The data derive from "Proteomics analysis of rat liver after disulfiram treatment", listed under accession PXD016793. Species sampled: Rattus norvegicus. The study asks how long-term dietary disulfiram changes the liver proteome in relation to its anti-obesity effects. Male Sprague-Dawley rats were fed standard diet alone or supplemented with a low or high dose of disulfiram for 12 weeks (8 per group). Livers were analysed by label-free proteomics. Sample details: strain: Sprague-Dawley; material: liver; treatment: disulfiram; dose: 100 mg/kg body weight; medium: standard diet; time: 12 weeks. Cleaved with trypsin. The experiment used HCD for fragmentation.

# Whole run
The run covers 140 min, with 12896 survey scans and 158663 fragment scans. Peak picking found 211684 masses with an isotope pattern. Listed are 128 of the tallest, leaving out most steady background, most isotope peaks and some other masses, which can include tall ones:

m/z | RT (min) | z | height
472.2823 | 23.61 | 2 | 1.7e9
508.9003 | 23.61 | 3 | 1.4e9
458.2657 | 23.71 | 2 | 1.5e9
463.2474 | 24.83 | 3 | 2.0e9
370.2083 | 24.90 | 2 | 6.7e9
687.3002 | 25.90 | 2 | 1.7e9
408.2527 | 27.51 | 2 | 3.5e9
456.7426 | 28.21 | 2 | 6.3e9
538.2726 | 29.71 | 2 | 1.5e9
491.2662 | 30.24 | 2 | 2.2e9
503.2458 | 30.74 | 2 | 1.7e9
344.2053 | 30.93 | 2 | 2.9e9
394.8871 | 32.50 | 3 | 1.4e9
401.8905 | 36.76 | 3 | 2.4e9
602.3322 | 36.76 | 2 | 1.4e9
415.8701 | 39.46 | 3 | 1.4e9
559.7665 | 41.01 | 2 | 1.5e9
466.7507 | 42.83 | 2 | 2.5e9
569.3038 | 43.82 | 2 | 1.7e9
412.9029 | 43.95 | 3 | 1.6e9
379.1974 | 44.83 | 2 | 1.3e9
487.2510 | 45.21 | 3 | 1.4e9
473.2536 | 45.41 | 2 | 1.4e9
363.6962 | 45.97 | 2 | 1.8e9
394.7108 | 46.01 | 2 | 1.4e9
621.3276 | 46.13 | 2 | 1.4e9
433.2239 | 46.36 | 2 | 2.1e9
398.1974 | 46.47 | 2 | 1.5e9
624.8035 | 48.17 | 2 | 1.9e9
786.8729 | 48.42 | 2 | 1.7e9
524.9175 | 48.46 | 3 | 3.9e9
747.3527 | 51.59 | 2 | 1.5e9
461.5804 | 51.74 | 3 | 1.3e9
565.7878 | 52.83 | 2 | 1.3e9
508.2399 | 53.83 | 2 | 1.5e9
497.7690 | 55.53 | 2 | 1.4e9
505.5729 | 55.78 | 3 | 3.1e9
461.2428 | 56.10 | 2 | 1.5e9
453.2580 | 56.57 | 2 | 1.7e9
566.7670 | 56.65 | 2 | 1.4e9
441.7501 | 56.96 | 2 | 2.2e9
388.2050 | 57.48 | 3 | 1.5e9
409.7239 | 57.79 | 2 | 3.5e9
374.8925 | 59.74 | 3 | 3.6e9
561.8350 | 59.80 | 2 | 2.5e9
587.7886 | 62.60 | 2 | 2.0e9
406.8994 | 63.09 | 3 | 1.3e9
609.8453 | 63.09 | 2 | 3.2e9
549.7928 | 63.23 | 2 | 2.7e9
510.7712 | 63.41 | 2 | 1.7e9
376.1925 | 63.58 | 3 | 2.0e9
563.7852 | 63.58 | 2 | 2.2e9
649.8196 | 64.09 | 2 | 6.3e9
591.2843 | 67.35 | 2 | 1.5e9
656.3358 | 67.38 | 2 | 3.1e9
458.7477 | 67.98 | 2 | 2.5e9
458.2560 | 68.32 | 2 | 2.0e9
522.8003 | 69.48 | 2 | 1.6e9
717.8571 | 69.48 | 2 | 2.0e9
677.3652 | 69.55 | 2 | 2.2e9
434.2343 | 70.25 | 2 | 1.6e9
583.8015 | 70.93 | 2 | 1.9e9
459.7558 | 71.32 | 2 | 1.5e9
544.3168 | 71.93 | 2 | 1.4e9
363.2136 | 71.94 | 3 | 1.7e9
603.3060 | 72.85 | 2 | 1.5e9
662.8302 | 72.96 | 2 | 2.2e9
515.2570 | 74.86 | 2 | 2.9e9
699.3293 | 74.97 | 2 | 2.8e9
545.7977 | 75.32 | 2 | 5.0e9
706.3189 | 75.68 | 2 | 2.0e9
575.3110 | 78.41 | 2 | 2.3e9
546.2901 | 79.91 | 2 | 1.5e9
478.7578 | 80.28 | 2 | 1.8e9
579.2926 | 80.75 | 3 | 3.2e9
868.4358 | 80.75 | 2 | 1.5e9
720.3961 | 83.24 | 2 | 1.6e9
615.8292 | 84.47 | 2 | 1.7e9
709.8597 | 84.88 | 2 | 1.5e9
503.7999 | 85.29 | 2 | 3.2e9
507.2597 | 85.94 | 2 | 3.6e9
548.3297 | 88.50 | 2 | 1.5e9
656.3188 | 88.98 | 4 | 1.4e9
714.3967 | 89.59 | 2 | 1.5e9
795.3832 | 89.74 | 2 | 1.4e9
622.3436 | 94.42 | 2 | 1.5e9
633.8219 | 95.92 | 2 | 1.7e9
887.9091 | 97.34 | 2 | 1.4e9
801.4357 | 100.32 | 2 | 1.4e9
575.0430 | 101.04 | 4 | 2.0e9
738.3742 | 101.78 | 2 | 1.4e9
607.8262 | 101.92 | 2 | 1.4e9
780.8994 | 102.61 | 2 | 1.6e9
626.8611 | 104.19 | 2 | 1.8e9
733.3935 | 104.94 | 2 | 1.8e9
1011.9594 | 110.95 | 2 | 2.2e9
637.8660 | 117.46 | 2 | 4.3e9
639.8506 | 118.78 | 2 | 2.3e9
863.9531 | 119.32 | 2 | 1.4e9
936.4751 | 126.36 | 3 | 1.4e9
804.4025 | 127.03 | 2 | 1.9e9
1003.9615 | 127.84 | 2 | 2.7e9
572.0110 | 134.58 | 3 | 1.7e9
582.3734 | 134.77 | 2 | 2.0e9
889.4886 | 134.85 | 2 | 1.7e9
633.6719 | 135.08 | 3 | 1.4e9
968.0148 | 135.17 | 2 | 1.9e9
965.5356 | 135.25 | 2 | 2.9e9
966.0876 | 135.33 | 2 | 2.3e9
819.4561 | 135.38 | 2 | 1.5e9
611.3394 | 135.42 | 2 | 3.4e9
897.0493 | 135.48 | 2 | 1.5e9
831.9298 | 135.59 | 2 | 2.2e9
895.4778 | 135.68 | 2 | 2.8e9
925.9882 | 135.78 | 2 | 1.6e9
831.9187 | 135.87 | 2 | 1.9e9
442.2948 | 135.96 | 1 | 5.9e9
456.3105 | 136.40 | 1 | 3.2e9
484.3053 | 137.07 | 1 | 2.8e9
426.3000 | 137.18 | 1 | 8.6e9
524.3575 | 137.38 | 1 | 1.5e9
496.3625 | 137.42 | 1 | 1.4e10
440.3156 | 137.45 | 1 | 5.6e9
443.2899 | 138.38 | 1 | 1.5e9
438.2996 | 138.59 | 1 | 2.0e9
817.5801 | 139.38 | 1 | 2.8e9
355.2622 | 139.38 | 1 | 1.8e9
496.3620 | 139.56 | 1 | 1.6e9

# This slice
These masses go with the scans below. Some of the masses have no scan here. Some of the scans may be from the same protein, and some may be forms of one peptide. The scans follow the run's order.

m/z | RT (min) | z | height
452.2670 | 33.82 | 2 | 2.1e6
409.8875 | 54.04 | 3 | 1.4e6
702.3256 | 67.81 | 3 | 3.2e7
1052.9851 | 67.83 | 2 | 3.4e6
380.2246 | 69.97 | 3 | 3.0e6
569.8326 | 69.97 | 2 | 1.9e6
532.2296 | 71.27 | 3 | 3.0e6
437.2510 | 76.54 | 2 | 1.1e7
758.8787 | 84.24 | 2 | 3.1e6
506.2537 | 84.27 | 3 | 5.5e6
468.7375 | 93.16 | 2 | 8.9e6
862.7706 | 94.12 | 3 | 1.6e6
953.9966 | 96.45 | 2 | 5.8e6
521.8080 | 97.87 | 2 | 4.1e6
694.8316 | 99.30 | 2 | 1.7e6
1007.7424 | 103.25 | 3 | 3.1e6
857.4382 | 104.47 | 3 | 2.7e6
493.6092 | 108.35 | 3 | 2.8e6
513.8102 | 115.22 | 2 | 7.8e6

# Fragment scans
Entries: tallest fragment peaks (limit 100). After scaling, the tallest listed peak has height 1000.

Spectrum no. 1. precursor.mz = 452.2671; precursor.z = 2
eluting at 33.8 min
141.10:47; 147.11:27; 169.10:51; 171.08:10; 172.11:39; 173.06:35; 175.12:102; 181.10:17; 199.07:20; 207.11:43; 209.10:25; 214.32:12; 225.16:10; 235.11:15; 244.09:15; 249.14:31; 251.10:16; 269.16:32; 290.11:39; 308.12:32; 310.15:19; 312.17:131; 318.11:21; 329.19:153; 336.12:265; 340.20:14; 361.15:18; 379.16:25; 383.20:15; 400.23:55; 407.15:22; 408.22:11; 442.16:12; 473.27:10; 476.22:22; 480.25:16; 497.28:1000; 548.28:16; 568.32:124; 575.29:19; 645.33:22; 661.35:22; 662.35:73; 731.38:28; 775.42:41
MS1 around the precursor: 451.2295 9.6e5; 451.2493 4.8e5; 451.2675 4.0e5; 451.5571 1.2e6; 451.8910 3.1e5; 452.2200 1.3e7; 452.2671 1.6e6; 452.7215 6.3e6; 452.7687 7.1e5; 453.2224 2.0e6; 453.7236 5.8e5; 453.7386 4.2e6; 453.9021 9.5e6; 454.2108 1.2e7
Peptide call: none found
Seems to contain ions of: GDYAPAPGR (2+, m/z 452.22): b2 173.06, y1 175.12, y3 329.19, b3 336.12, y4 400.23, b4 407.15, y5 497.28, y6 568.32, y7 731.38

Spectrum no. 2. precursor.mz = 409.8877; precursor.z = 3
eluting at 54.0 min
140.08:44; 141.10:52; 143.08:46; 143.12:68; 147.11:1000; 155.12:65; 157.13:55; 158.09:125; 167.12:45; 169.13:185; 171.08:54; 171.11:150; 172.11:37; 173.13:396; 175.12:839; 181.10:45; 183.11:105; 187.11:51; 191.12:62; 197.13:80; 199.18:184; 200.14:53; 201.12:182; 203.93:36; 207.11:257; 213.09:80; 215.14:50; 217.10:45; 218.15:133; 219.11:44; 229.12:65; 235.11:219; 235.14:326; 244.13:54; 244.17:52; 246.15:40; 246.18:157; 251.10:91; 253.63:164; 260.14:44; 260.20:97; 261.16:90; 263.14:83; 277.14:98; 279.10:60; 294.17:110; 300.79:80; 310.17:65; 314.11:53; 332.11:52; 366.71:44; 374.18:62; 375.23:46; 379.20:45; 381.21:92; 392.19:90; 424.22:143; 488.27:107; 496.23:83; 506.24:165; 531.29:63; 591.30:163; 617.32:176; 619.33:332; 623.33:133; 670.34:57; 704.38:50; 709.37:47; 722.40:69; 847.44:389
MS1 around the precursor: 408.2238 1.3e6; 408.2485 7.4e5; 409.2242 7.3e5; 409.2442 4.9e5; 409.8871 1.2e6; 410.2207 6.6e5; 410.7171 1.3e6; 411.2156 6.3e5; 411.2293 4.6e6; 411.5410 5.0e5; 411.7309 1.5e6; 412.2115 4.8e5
Peptide call: HRPDLIDYAK - 0.99
From: a variant or close relative of Alpha-actinin-4 (Actn4, Q9QXQ0)
Matched peaks:
- y1, 147.11
- b3-H2O^2, 187.11
- y2-H2O, 200.14
- y2-NH3, 201.12
- y2, 218.15
- b4^2, 253.63
- b2-NH3, 277.14
- b2, 294.17
- b5^2, 310.17
- b6^2, 366.71
- b3-NH3, 374.18
- y3, 381.21
- b7^2, 424.22
- y4, 496.23
- b4, 506.24
- b5, 619.33
- y6, 722.40
- b7, 847.44

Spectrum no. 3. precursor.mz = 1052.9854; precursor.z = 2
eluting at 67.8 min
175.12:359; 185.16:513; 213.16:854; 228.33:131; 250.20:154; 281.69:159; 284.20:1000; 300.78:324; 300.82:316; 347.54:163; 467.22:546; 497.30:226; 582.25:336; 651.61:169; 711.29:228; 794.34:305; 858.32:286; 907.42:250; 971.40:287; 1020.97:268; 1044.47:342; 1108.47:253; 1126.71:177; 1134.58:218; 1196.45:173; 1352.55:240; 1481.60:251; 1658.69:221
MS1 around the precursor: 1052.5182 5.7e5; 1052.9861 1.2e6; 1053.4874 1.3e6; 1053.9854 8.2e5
Peptide call: VLAVNQENEHLM[Oxidation]EDYER - 0.99
From: Alpha-actinin-4 (Actn4, Q9QXQ0)
Matched peaks:
- y1, 175.12
- a2, 185.16
- b2, 213.16
- b3, 284.20
- y3, 467.22
- b5, 497.30
- y4, 582.25
- y5, 711.29
- y6, 858.32
- y7, 971.40
- parent-NH3^2, 1044.47
- y8, 1108.47
- y13-CH4SO, 1658.69

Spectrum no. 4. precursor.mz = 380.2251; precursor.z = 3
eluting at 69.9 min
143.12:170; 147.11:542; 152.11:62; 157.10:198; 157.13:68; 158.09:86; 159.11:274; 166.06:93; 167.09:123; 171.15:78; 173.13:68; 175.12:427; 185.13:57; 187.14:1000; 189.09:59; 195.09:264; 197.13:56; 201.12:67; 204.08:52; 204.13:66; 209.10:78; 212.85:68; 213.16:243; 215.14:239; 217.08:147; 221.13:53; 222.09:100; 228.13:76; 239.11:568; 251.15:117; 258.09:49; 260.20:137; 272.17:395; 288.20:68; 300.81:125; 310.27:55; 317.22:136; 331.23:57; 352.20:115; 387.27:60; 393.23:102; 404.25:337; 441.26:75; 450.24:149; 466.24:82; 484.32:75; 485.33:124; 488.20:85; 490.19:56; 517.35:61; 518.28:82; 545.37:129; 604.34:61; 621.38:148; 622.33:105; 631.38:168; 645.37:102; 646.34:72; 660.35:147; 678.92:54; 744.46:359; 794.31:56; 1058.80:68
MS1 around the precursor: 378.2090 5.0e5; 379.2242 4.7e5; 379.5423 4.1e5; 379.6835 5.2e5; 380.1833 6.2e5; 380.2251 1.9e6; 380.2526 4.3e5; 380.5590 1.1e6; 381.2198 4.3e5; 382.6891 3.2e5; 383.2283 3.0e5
Peptide call: GVTHLNISGLK - 0.99
From: Prolow-density lipoprotein receptor-related protein 1 (Lrp1, G3V928)
Matched peaks:
- y1, 147.11
- b2, 157.10
- y3^2, 159.11
- y2, 260.20
- y3, 317.22
- internal THL, 352.20
- y4, 404.25
- y8^2, 441.26
- internal THLN, 466.24
- b6, 622.33
- y6, 631.38
- y7, 744.46

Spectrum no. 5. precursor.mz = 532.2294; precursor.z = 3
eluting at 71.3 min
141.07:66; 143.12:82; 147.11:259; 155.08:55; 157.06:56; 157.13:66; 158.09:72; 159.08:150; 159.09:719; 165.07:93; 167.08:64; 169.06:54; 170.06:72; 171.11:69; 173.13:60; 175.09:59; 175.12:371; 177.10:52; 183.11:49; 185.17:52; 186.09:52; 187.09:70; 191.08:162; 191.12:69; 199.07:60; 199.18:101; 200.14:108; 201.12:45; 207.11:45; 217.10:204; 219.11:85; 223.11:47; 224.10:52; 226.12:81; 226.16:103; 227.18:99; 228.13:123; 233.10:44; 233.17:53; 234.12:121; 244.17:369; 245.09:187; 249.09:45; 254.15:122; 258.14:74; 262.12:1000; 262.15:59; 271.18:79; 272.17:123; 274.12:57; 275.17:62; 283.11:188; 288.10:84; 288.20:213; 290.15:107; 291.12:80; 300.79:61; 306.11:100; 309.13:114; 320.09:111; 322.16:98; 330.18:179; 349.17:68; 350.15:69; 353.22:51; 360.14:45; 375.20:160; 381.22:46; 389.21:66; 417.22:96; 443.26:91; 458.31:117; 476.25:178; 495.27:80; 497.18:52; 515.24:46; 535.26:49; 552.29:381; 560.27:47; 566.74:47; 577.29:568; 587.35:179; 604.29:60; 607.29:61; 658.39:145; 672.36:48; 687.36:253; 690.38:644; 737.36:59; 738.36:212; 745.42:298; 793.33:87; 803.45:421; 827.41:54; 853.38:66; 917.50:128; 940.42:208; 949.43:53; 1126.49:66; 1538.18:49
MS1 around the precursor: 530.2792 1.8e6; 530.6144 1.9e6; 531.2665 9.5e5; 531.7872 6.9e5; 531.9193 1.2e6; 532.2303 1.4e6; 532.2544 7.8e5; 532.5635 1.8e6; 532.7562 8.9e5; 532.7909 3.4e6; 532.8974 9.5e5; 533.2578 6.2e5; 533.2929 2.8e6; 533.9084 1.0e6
Peptide call: GTM[Oxidation]YWSDWGNHPK - 0.99
From: Prolow-density lipoprotein receptor-related protein 1 (Lrp1, G3V928)
Matched peaks:
- b2-H2O, 141.07
- y1, 147.11
- b2, 159.08
- immonium W, 159.09
- y3^2, 191.12
- y2-H2O, 226.16
- y2, 244.17
- b3-H2O, 288.10
- b3, 306.11
- internal GNH, 309.13
- y3, 381.22
- y4, 495.27
- internal M[Oxidation]YW, 497.18
- y5-NH3, 535.26
- y5, 552.29
- y6, 738.36
- y7, 853.38
- y8, 940.42
- y9, 1126.49
Probable co-eluting peptide: FNILTSNQK (2+, m/z 532.79): b2 262.12, y2 275.17, b3 375.20, y3 389.21, y4 476.25, y5 577.29, y6 690.38, y8 917.50

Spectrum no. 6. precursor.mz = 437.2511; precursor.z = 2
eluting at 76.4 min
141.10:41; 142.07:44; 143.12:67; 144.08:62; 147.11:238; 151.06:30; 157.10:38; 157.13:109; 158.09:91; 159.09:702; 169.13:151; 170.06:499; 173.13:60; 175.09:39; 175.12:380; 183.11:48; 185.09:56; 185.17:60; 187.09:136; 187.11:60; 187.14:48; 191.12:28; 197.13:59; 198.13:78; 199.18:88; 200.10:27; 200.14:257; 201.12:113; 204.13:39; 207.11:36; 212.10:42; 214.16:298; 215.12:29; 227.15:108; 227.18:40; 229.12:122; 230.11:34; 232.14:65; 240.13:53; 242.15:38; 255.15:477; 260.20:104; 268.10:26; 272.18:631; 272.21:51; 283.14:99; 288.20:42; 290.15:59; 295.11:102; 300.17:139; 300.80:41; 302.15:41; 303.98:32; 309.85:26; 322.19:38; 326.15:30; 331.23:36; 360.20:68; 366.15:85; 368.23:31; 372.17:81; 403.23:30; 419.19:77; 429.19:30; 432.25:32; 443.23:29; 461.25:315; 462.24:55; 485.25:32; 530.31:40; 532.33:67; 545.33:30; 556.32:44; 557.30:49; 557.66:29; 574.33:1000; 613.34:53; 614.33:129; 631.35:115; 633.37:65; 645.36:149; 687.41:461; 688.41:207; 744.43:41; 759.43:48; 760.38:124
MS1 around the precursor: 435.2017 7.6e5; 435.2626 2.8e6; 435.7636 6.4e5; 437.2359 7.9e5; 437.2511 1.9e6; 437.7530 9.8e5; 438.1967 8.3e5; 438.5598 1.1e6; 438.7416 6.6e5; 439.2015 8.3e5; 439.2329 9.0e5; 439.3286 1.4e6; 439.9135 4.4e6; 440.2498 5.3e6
Peptide call: WLLTQGR - 0.99
From: Solute carrier family 22 member 7 (Slc22a7, Q5RLM2)
Matched peaks:
- y1-NH3, 158.09
- immonium W, 159.09
- y1, 175.12
- internal LL-CO, 199.18
- internal TQ-H2O, 212.10
- y2-NH3, 215.12
- internal LL, 227.18
- internal TQ, 230.11
- y2, 232.14
- a2, 272.18
- b2, 300.17
- y3, 360.20
- y4, 461.25
- y5-H2O, 556.32
- y5-NH3, 557.30
- y5, 574.33
- y6, 687.41

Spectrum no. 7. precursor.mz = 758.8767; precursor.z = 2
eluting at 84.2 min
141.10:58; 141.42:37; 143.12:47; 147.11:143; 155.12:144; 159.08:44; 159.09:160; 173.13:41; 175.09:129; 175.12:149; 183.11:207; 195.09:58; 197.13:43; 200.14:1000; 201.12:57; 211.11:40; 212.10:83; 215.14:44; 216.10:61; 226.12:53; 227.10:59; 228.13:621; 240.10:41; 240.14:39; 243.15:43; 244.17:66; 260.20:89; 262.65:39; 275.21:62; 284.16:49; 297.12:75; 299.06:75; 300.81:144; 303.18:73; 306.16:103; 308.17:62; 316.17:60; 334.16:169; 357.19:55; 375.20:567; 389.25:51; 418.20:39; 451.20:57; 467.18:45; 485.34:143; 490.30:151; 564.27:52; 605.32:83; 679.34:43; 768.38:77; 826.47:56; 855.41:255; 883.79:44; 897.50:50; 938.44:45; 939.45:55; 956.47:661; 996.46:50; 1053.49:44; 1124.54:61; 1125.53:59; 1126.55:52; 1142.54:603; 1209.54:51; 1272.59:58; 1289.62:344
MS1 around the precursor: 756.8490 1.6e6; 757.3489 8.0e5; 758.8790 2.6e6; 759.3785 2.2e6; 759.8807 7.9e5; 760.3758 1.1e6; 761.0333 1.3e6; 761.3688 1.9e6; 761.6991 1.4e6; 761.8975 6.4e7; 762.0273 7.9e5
Peptide call: NLFWTSYDTNKK - 0.99
From: Prolow-density lipoprotein receptor-related protein 1 (Lrp1, G3V928)
Matched peaks:
- y1, 147.11
- immonium W, 159.09
- a2, 200.14
- b2-NH3, 211.11
- internal TN, 216.10
- b2, 228.13
- internal NK, 243.15
- y2, 275.21
- internal FW-CO, 306.16
- internal FW, 334.16
- b3-H2O, 357.19
- b3, 375.20
- y3, 389.25
- internal TSYD, 467.18
- y4, 490.30
- y5, 605.32
- y6, 768.38
- y7, 855.41
- y8, 956.47
- y9-H2O, 1124.54
- y9-NH3, 1125.53
- y9, 1142.54
- y10-NH3, 1272.59
- y10, 1289.62

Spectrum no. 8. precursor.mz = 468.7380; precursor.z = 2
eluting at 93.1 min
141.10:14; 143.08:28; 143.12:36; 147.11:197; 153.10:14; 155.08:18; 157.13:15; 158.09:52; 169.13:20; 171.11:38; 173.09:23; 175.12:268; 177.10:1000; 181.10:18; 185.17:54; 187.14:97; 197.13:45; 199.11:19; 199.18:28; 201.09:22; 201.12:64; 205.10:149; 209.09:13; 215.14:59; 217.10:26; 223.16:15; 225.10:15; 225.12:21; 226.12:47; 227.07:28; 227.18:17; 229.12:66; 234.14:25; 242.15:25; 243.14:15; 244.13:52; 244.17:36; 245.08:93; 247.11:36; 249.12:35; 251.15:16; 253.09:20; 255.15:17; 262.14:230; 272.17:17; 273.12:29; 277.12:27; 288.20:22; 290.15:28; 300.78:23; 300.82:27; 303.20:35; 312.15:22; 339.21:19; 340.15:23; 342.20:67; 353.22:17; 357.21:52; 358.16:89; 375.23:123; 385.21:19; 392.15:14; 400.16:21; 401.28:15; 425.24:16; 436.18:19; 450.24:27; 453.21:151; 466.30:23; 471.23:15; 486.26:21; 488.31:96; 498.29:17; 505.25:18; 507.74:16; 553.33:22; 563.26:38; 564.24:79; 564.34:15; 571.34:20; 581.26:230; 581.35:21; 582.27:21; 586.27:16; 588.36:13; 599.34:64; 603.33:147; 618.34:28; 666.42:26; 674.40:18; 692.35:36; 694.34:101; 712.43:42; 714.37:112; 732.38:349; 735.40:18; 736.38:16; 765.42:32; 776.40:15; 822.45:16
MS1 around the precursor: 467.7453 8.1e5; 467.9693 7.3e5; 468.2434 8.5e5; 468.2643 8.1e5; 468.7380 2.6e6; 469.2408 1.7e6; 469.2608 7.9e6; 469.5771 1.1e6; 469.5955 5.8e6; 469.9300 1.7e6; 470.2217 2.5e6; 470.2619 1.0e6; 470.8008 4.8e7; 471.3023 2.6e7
Peptide call: GFEDLLDK - 0.99
From: Solute carrier family 22 member 7 (Slc22a7, Q5RLM2)
Matched peaks:
- y1, 147.11
- a2, 177.10
- internal LL-CO, 199.18
- internal DL-CO, 201.12
- b2, 205.10
- internal ED-H2O, 227.07
- internal LL, 227.18
- internal DL, 229.12
- y2-H2O, 244.13
- internal ED, 245.08
- internal FE-CO, 249.12
- y2, 262.14
- internal FE, 277.12
- internal EDL-H2O, 340.15
- internal DLL, 342.20
- y3-H2O, 357.21
- internal EDL, 358.16
- y3, 375.23
- y4, 488.31
- y5, 603.33
- y6-H2O, 714.37
- y6, 732.38

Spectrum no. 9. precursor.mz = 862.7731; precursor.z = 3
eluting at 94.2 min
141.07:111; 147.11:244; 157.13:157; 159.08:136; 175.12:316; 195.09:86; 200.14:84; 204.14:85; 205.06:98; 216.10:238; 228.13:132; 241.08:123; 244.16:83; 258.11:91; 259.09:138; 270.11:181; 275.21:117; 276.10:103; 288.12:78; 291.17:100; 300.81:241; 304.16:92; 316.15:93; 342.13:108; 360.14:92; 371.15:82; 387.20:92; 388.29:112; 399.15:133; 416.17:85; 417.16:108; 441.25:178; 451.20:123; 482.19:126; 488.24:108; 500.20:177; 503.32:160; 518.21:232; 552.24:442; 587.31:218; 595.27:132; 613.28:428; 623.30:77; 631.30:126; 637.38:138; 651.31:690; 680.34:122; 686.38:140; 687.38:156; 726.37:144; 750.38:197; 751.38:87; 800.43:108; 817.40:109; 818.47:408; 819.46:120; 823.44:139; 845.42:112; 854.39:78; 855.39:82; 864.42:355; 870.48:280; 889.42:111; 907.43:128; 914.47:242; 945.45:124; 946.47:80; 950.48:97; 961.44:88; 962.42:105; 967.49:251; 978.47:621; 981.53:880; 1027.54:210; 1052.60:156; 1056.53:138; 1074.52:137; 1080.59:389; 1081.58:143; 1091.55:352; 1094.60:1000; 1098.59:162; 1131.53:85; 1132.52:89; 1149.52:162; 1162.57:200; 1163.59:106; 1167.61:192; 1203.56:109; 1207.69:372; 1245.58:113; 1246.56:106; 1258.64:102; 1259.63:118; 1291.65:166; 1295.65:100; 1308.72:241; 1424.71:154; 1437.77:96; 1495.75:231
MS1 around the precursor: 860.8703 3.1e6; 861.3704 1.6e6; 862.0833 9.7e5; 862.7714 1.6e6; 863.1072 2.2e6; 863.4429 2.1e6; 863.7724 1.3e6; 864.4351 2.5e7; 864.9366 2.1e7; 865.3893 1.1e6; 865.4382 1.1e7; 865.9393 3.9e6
Peptide call: LNGRPVGEGSLSQEALNNVVTM[Oxidation]ER - 0.99
From: Solute carrier family 22 member 7 (Slc22a7, Q5RLM2)
Matched peaks:
- y1, 175.12
- a2, 200.14
- b2, 228.13
- y2, 304.16
- y3-CH4SO, 387.20
- internal SQEA, 416.17
- b4, 441.25
- y3, 451.20
- y4-CH4SO, 488.24
- y4, 552.24
- y5-CH4SO, 587.31
- b6, 637.38
- y5, 651.31
- y6-CH4SO, 686.38
- y6, 750.38
- b8, 823.44
- y15-NH3^2, 845.42
- y7, 864.42
- y8-CH4SO, 914.47
- b10-NH3, 950.48
- y8-NH3, 961.44
- b10, 967.49
- y8, 978.47
- y9-NH3, 1074.52
- b11, 1080.59
- y9, 1091.55
- y10-CH4SO, 1098.59
- y10, 1162.57
- b12, 1167.61
- y11, 1291.65
- b13, 1295.65
- b14, 1424.71
- b15, 1495.75

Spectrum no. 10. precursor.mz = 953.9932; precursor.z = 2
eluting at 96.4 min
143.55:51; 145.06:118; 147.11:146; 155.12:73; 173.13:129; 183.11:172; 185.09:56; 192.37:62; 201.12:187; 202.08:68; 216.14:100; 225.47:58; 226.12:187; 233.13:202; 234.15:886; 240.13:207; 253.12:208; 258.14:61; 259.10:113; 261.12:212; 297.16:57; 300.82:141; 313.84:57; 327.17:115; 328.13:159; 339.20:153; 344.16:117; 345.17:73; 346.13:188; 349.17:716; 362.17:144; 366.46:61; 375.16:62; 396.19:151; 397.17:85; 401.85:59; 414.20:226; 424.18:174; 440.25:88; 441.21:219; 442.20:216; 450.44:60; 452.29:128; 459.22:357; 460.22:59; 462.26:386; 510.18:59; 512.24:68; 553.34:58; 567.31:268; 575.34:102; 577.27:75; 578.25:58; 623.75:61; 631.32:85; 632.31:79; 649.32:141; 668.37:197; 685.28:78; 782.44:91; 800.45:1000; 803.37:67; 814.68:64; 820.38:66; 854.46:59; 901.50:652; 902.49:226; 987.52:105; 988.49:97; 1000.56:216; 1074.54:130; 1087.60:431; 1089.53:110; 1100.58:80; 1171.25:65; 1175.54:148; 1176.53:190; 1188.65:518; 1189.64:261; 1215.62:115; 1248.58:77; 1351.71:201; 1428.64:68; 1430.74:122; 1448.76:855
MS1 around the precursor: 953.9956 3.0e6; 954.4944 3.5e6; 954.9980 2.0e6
Peptide call: LSGSNPYTSVTPQIIN[Deamidated]SK - 0.99
From: Alpha-actinin-4 (Actn4, Q9QXQ0)
Matched peaks:
- internal SG, 145.06
- y1, 147.11
- a2, 173.13
- b2-H2O, 183.11
- b2, 201.12
- internal SN, 202.08
- y2-H2O, 216.14
- internal PQ, 226.12
- internal PY-CO, 233.13
- y2, 234.15
- b3-H2O, 240.13
- b3, 258.14
- internal GSN, 259.10
- internal PY, 261.12
- b4-H2O, 327.17
- internal PQI, 339.20
- internal PYT-H2O, 344.16
- b4, 345.17
- internal SGSN, 346.13
- y3, 349.17
- internal PYT, 362.17
- internal NPY, 375.16
- internal TPQI, 440.25
- b5-H2O, 441.21
- b5-NH3, 442.20
- internal PQII, 452.29
- b5, 459.22
- y4, 462.26
- internal PQIIN[Deamidated], 567.31
- y5, 575.34
- internal PYTSVT, 649.32
- y7-H2O, 782.44
- y7, 800.45
- b8-NH3, 803.37
- b8, 820.38
- y8, 901.50
- y9, 1000.56
- y10, 1087.60
- b11-H2O, 1089.53
- y11, 1188.65
- y12, 1351.71
- y13-H2O, 1430.74
- y13, 1448.76

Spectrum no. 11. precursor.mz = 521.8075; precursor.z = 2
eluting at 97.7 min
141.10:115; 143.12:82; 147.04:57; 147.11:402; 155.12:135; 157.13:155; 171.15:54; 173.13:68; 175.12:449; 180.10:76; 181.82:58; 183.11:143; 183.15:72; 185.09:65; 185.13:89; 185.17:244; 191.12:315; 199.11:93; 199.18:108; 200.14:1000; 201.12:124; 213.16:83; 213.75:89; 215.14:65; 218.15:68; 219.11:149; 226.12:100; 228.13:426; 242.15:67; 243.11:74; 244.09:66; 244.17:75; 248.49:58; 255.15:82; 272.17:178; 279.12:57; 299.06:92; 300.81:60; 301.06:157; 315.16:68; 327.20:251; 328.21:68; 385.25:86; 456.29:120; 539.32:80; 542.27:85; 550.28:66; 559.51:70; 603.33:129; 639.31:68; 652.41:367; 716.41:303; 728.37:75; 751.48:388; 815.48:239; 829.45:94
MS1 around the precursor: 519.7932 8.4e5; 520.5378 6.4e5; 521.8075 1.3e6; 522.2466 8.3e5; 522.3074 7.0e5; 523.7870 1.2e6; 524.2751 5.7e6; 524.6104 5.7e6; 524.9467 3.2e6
Peptide call: NLVLM[Oxidation]ALPR - 0.99
From: Solute carrier family 22 member 7 (Slc22a7, Q5RLM2)
Matched peaks:
- y1, 175.12
- a2, 200.14
- b2, 228.13
- y2-NH3, 255.15
- y2, 272.17
- b3, 327.20
- y3, 385.25
- y4, 456.29
- y5-CH4SO, 539.32
- y5, 603.33
- y6-CH4SO, 652.41
- y6, 716.41
- y7-CH4SO, 751.48
- y7, 815.48

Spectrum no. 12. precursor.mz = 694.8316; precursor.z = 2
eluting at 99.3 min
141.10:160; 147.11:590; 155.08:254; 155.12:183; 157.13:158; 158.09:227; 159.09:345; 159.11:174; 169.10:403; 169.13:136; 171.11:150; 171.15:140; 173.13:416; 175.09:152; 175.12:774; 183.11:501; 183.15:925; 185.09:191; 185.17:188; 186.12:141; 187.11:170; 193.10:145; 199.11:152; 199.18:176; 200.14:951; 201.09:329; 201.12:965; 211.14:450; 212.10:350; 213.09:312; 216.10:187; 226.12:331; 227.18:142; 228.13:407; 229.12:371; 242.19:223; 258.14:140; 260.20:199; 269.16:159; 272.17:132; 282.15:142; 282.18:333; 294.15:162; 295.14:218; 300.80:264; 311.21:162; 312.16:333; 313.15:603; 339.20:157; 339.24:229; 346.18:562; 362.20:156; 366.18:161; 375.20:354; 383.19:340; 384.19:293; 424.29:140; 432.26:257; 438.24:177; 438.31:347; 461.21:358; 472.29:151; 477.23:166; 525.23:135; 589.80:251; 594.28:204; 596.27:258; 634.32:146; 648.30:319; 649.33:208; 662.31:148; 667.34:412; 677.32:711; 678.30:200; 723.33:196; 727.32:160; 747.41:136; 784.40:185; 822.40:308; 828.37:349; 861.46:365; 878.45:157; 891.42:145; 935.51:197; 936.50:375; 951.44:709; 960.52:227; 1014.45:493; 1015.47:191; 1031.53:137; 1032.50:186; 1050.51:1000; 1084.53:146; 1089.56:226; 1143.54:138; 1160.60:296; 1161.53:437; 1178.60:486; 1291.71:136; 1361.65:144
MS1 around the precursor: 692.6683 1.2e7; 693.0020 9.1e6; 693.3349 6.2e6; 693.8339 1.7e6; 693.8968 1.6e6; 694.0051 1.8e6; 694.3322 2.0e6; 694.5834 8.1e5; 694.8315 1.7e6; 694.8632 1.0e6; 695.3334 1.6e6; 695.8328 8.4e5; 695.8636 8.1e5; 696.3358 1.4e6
Against scan 7, the neutral mass is about 128.09 Da lighter. Recurring here: scan 7's b2, b3 and y1. Shifted by that mass: that scan's y4 to 362.20 (y3 here), y5 to 477.23 (y4 here), y7 to 727.32 (y6 here), y8 to 828.37 (y7 here), y9 to 1014.45 (y8 here).
Peptide call: NLFWTSYDTNK - 0.99
From: Prolow-density lipoprotein receptor-related protein 1 (Lrp1, G3V928)
Matched peaks:
- y1, 147.11
- immonium W, 159.09
- a2, 200.14
- b2, 228.13
- y3, 362.20
- b3, 375.20
- y4, 477.23
- y6, 727.32
- y7, 828.37
- y8, 1014.45
- y9, 1161.53

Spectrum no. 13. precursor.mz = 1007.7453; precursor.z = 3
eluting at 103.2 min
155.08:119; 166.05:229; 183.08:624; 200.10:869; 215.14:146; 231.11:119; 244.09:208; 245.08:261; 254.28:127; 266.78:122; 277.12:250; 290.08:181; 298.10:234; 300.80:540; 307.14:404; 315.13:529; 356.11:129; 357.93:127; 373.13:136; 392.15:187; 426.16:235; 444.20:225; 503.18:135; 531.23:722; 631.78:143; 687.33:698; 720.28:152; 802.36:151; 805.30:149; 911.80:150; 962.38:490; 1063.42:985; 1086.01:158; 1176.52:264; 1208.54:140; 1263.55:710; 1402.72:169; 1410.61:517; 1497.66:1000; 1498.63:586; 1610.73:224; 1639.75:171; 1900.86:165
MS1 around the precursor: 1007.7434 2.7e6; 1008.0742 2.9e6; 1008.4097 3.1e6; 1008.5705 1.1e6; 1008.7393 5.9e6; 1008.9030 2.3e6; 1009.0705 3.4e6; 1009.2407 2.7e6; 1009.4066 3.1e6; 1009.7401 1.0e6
Peptide call: AQDEFEC[Carbamidomethyl]ANGEC[Carbamidomethyl]ISFSLTC[Carbamidomethyl]DGVSHC[Carbamidomethyl]K - 0.99
From: Prolow-density lipoprotein receptor-related protein 1 (Lrp1, G3V928)
Matched peaks:
- b2-NH3, 183.08
- b2, 200.10
- internal LT, 215.14
- internal QD, 244.09
- internal DE, 245.08
- internal EF, 277.12
- internal EC[Carbamidomethyl], 290.08
- b3-NH3, 298.10
- y2, 307.14
- b3, 315.13
- internal QDE, 373.13
- internal DEF, 392.15
- b4-H2O, 426.16
- y3, 444.20
- y4, 531.23
- y6, 687.33
- b6, 720.28
- y7, 802.36
- y8, 962.38
- y9, 1063.42
- y10, 1176.52
- y11, 1263.55
- y12, 1410.61
- y13, 1497.66
- y14, 1610.73

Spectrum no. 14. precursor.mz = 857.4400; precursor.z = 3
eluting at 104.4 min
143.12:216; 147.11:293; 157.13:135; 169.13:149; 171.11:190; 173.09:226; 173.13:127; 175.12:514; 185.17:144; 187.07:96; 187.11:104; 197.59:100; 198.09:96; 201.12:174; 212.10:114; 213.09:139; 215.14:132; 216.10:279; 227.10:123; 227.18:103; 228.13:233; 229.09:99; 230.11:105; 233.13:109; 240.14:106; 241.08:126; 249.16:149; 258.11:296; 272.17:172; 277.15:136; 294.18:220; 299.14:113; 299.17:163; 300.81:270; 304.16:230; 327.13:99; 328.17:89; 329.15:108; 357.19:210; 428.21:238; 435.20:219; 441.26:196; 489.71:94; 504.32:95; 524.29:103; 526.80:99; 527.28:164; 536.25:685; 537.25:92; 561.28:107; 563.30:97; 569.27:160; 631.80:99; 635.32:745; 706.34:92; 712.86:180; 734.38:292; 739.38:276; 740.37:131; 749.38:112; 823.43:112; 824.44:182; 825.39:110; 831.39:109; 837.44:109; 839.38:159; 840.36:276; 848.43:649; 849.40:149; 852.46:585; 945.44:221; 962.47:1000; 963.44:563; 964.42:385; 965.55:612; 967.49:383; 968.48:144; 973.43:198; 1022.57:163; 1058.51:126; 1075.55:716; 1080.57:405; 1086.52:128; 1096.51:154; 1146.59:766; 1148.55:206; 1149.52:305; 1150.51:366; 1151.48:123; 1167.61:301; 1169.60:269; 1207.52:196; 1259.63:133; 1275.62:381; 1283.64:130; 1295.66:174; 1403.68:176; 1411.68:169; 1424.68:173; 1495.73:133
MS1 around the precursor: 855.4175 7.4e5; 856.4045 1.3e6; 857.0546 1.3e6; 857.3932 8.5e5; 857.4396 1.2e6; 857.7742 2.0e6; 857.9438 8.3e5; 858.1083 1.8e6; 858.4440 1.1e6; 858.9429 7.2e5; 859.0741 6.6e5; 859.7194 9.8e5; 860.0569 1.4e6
Relative to scan 9, this peptide measures about 16.00 Da lighter. Recurring here: that scan's b8, b10, b11, b12, b13, b15, y1 and y2. Moved by the same mass: scan 9's y3 to 435.20, y4 to 536.25, y5 to 635.32, y6 to 734.38, y7 to 848.43.
Peptide call: LNGRPVGEGSLSQEALNNVVTMER - 0.99
From: Solute carrier family 22 member 7 (Slc22a7, Q5RLM2)
Matched peaks:
- internal SL-CO, 173.13
- y1, 175.12
- internal GE, 187.07
- internal SQ-H2O, 198.09
- internal SL, 201.12
- internal SQ, 216.10
- b2, 228.13
- internal NN, 229.09
- internal QE-CO, 230.11
- internal QE, 258.11
- internal ALN, 299.17
- y2, 304.16
- internal NGR, 328.17
- internal QEA, 329.15
- internal EALN, 428.21
- y3, 435.20
- b4, 441.26
- y4, 536.25
- y5, 635.32
- b14^2, 712.86
- y6, 734.38
- b15-H2O^2, 739.38
- b8, 823.43
- y7-NH3, 831.39
- y7, 848.43
- y8-NH3, 945.44
- y8, 962.47
- b10, 967.49
- b19^2, 968.48
- y9-NH3, 1058.51
- y9, 1075.55
- b11, 1080.57
- y10, 1146.59
- b12, 1167.61
- y11, 1275.62
- b13, 1295.66
- y12, 1403.68
- b15, 1495.73

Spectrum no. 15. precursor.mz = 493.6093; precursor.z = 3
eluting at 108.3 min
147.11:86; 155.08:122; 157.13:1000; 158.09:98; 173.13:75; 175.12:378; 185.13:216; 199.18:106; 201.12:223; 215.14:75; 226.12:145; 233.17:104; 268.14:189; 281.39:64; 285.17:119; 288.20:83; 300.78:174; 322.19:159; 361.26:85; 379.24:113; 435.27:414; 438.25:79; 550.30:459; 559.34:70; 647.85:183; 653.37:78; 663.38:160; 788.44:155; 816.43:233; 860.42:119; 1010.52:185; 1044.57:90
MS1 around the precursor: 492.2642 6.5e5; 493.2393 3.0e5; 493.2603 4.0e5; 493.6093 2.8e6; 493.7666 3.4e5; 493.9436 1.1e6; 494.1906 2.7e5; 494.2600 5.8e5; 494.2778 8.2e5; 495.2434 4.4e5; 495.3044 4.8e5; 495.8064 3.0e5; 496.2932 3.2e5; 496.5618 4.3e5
Peptide call: ALQRPSYLDLFR - 0.99
From: Solute carrier family 22 member 7 (Slc22a7, Q5RLM2)
Matched peaks:
- a2, 157.13
- y1-NH3, 158.09
- y1, 175.12
- b2, 185.13
- internal QR, 285.17
- y2, 322.19
- y3, 435.27
- y4, 550.30
- y10^2, 647.85
- b6, 653.37
- y5, 663.38
- a7, 788.44
- b7, 816.43
- y8, 1010.52

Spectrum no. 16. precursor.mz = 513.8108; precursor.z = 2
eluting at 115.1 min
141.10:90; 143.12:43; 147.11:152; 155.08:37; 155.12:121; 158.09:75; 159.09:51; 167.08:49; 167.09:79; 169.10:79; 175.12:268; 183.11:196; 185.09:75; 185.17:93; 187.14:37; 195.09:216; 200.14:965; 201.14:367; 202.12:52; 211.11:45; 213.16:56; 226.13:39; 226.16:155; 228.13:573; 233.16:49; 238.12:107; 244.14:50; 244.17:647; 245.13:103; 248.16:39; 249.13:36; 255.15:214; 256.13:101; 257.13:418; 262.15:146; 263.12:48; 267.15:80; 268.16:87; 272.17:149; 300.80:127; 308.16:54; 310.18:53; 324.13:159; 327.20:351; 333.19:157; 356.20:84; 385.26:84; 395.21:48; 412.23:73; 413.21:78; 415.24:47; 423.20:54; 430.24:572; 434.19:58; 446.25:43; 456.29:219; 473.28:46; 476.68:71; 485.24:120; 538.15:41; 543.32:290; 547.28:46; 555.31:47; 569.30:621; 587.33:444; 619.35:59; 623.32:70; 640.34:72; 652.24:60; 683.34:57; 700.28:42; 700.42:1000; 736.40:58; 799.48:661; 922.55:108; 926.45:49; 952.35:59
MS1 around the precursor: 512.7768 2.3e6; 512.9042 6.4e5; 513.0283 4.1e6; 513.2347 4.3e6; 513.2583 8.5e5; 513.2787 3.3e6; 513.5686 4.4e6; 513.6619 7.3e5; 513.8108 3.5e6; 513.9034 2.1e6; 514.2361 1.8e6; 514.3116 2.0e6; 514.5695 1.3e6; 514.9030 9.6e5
Compared with scan 11, this peptide measures about 15.99 Da lighter. Shared peaks include that scan's b2, b3, y1, y2, y3 and y4. Shifted by that mass: scan 11's y5 to 587.33, y6 to 700.42, y7 to 799.48.
Peptide call: NLVLMALPR - 0.99
From: Solute carrier family 22 member 7 (Slc22a7, Q5RLM2)
Matched peaks:
- y1-NH3, 158.09
- y1, 175.12
- internal LV-CO, 185.17
- a2, 200.14
- b2-NH3, 211.11
- internal LV, 213.16
- b2, 228.13
- y2-NH3, 255.15
- y2, 272.17
- b3-NH3, 310.18
- b3, 327.20
- y3, 385.26
- internal VLMA, 415.24
- y4, 456.29
- y5, 587.33
- y6, 700.42
- y7, 799.48
Probable co-eluting peptide: GHEVTVLKPSAYFFLDPK (4+, m/z 512.78): y1 147.11, b2 195.09, y2 244.17, b3 324.13, b4 423.20, y5 619.35, b7 736.40

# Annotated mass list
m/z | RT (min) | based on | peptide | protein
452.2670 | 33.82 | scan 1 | no label | -
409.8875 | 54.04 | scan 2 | HRPDLIDYAK | a variant or close relative of Actn4
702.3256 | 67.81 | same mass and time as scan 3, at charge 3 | VLAVNQENEHLM[Oxidation]EDYER | Actn4
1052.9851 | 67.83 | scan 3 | VLAVNQENEHLM[Oxidation]EDYER | Actn4
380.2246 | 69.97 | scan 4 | GVTHLNISGLK | Lrp1
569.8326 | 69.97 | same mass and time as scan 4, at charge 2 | GVTHLNISGLK | Lrp1
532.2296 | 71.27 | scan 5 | GTM[Oxidation]YWSDWGNHPK | Lrp1
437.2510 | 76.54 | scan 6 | WLLTQGR | Slc22a7
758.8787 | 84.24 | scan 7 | NLFWTSYDTNKK | Lrp1
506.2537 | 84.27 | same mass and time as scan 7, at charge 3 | NLFWTSYDTNKK | Lrp1
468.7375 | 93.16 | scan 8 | GFEDLLDK | Slc22a7
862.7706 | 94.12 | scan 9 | LNGRPVGEGSLSQEALNNVVTM[Oxidation]ER | Slc22a7
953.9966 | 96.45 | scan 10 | LSGSNPYTSVTPQIIN[Deamidated]SK | Actn4
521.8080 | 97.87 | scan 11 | NLVLM[Oxidation]ALPR | Slc22a7
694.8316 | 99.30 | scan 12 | NLFWTSYDTNK | Lrp1
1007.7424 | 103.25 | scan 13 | AQDEFEC[Carbamidomethyl]ANGEC[Carbamidomethyl]ISFSLTC[Carbamidomethyl]DGVSHC[Carbamidomethyl]K | Lrp1
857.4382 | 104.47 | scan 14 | LNGRPVGEGSLSQEALNNVVTMER | Slc22a7
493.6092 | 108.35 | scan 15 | ALQRPSYLDLFR | Slc22a7
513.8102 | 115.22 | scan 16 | NLVLMALPR | Slc22a7

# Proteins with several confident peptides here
- Scans 2, 3 and 10: 3 peptides of Alpha-actinin-4 (Actn4, Q9QXQ0) or of its close relatives.
- Scans 4, 5, 7, 12 and 13: 5 peptides of Prolow-density lipoprotein receptor-related protein 1 (Lrp1, G3V928). These scans cover residues 1672-1683, 2527-2552, 3949-3959 and 4014-4026 of its 4545 residues.
- Scans 6, 8, 9, 11, 14, 15 and 16: 5 peptides of Solute carrier family 22 member 7 (Slc22a7, Q5RLM2). These scans cover residues 2-9, 20-28, 282-288 and 302-337 of its 535 residues.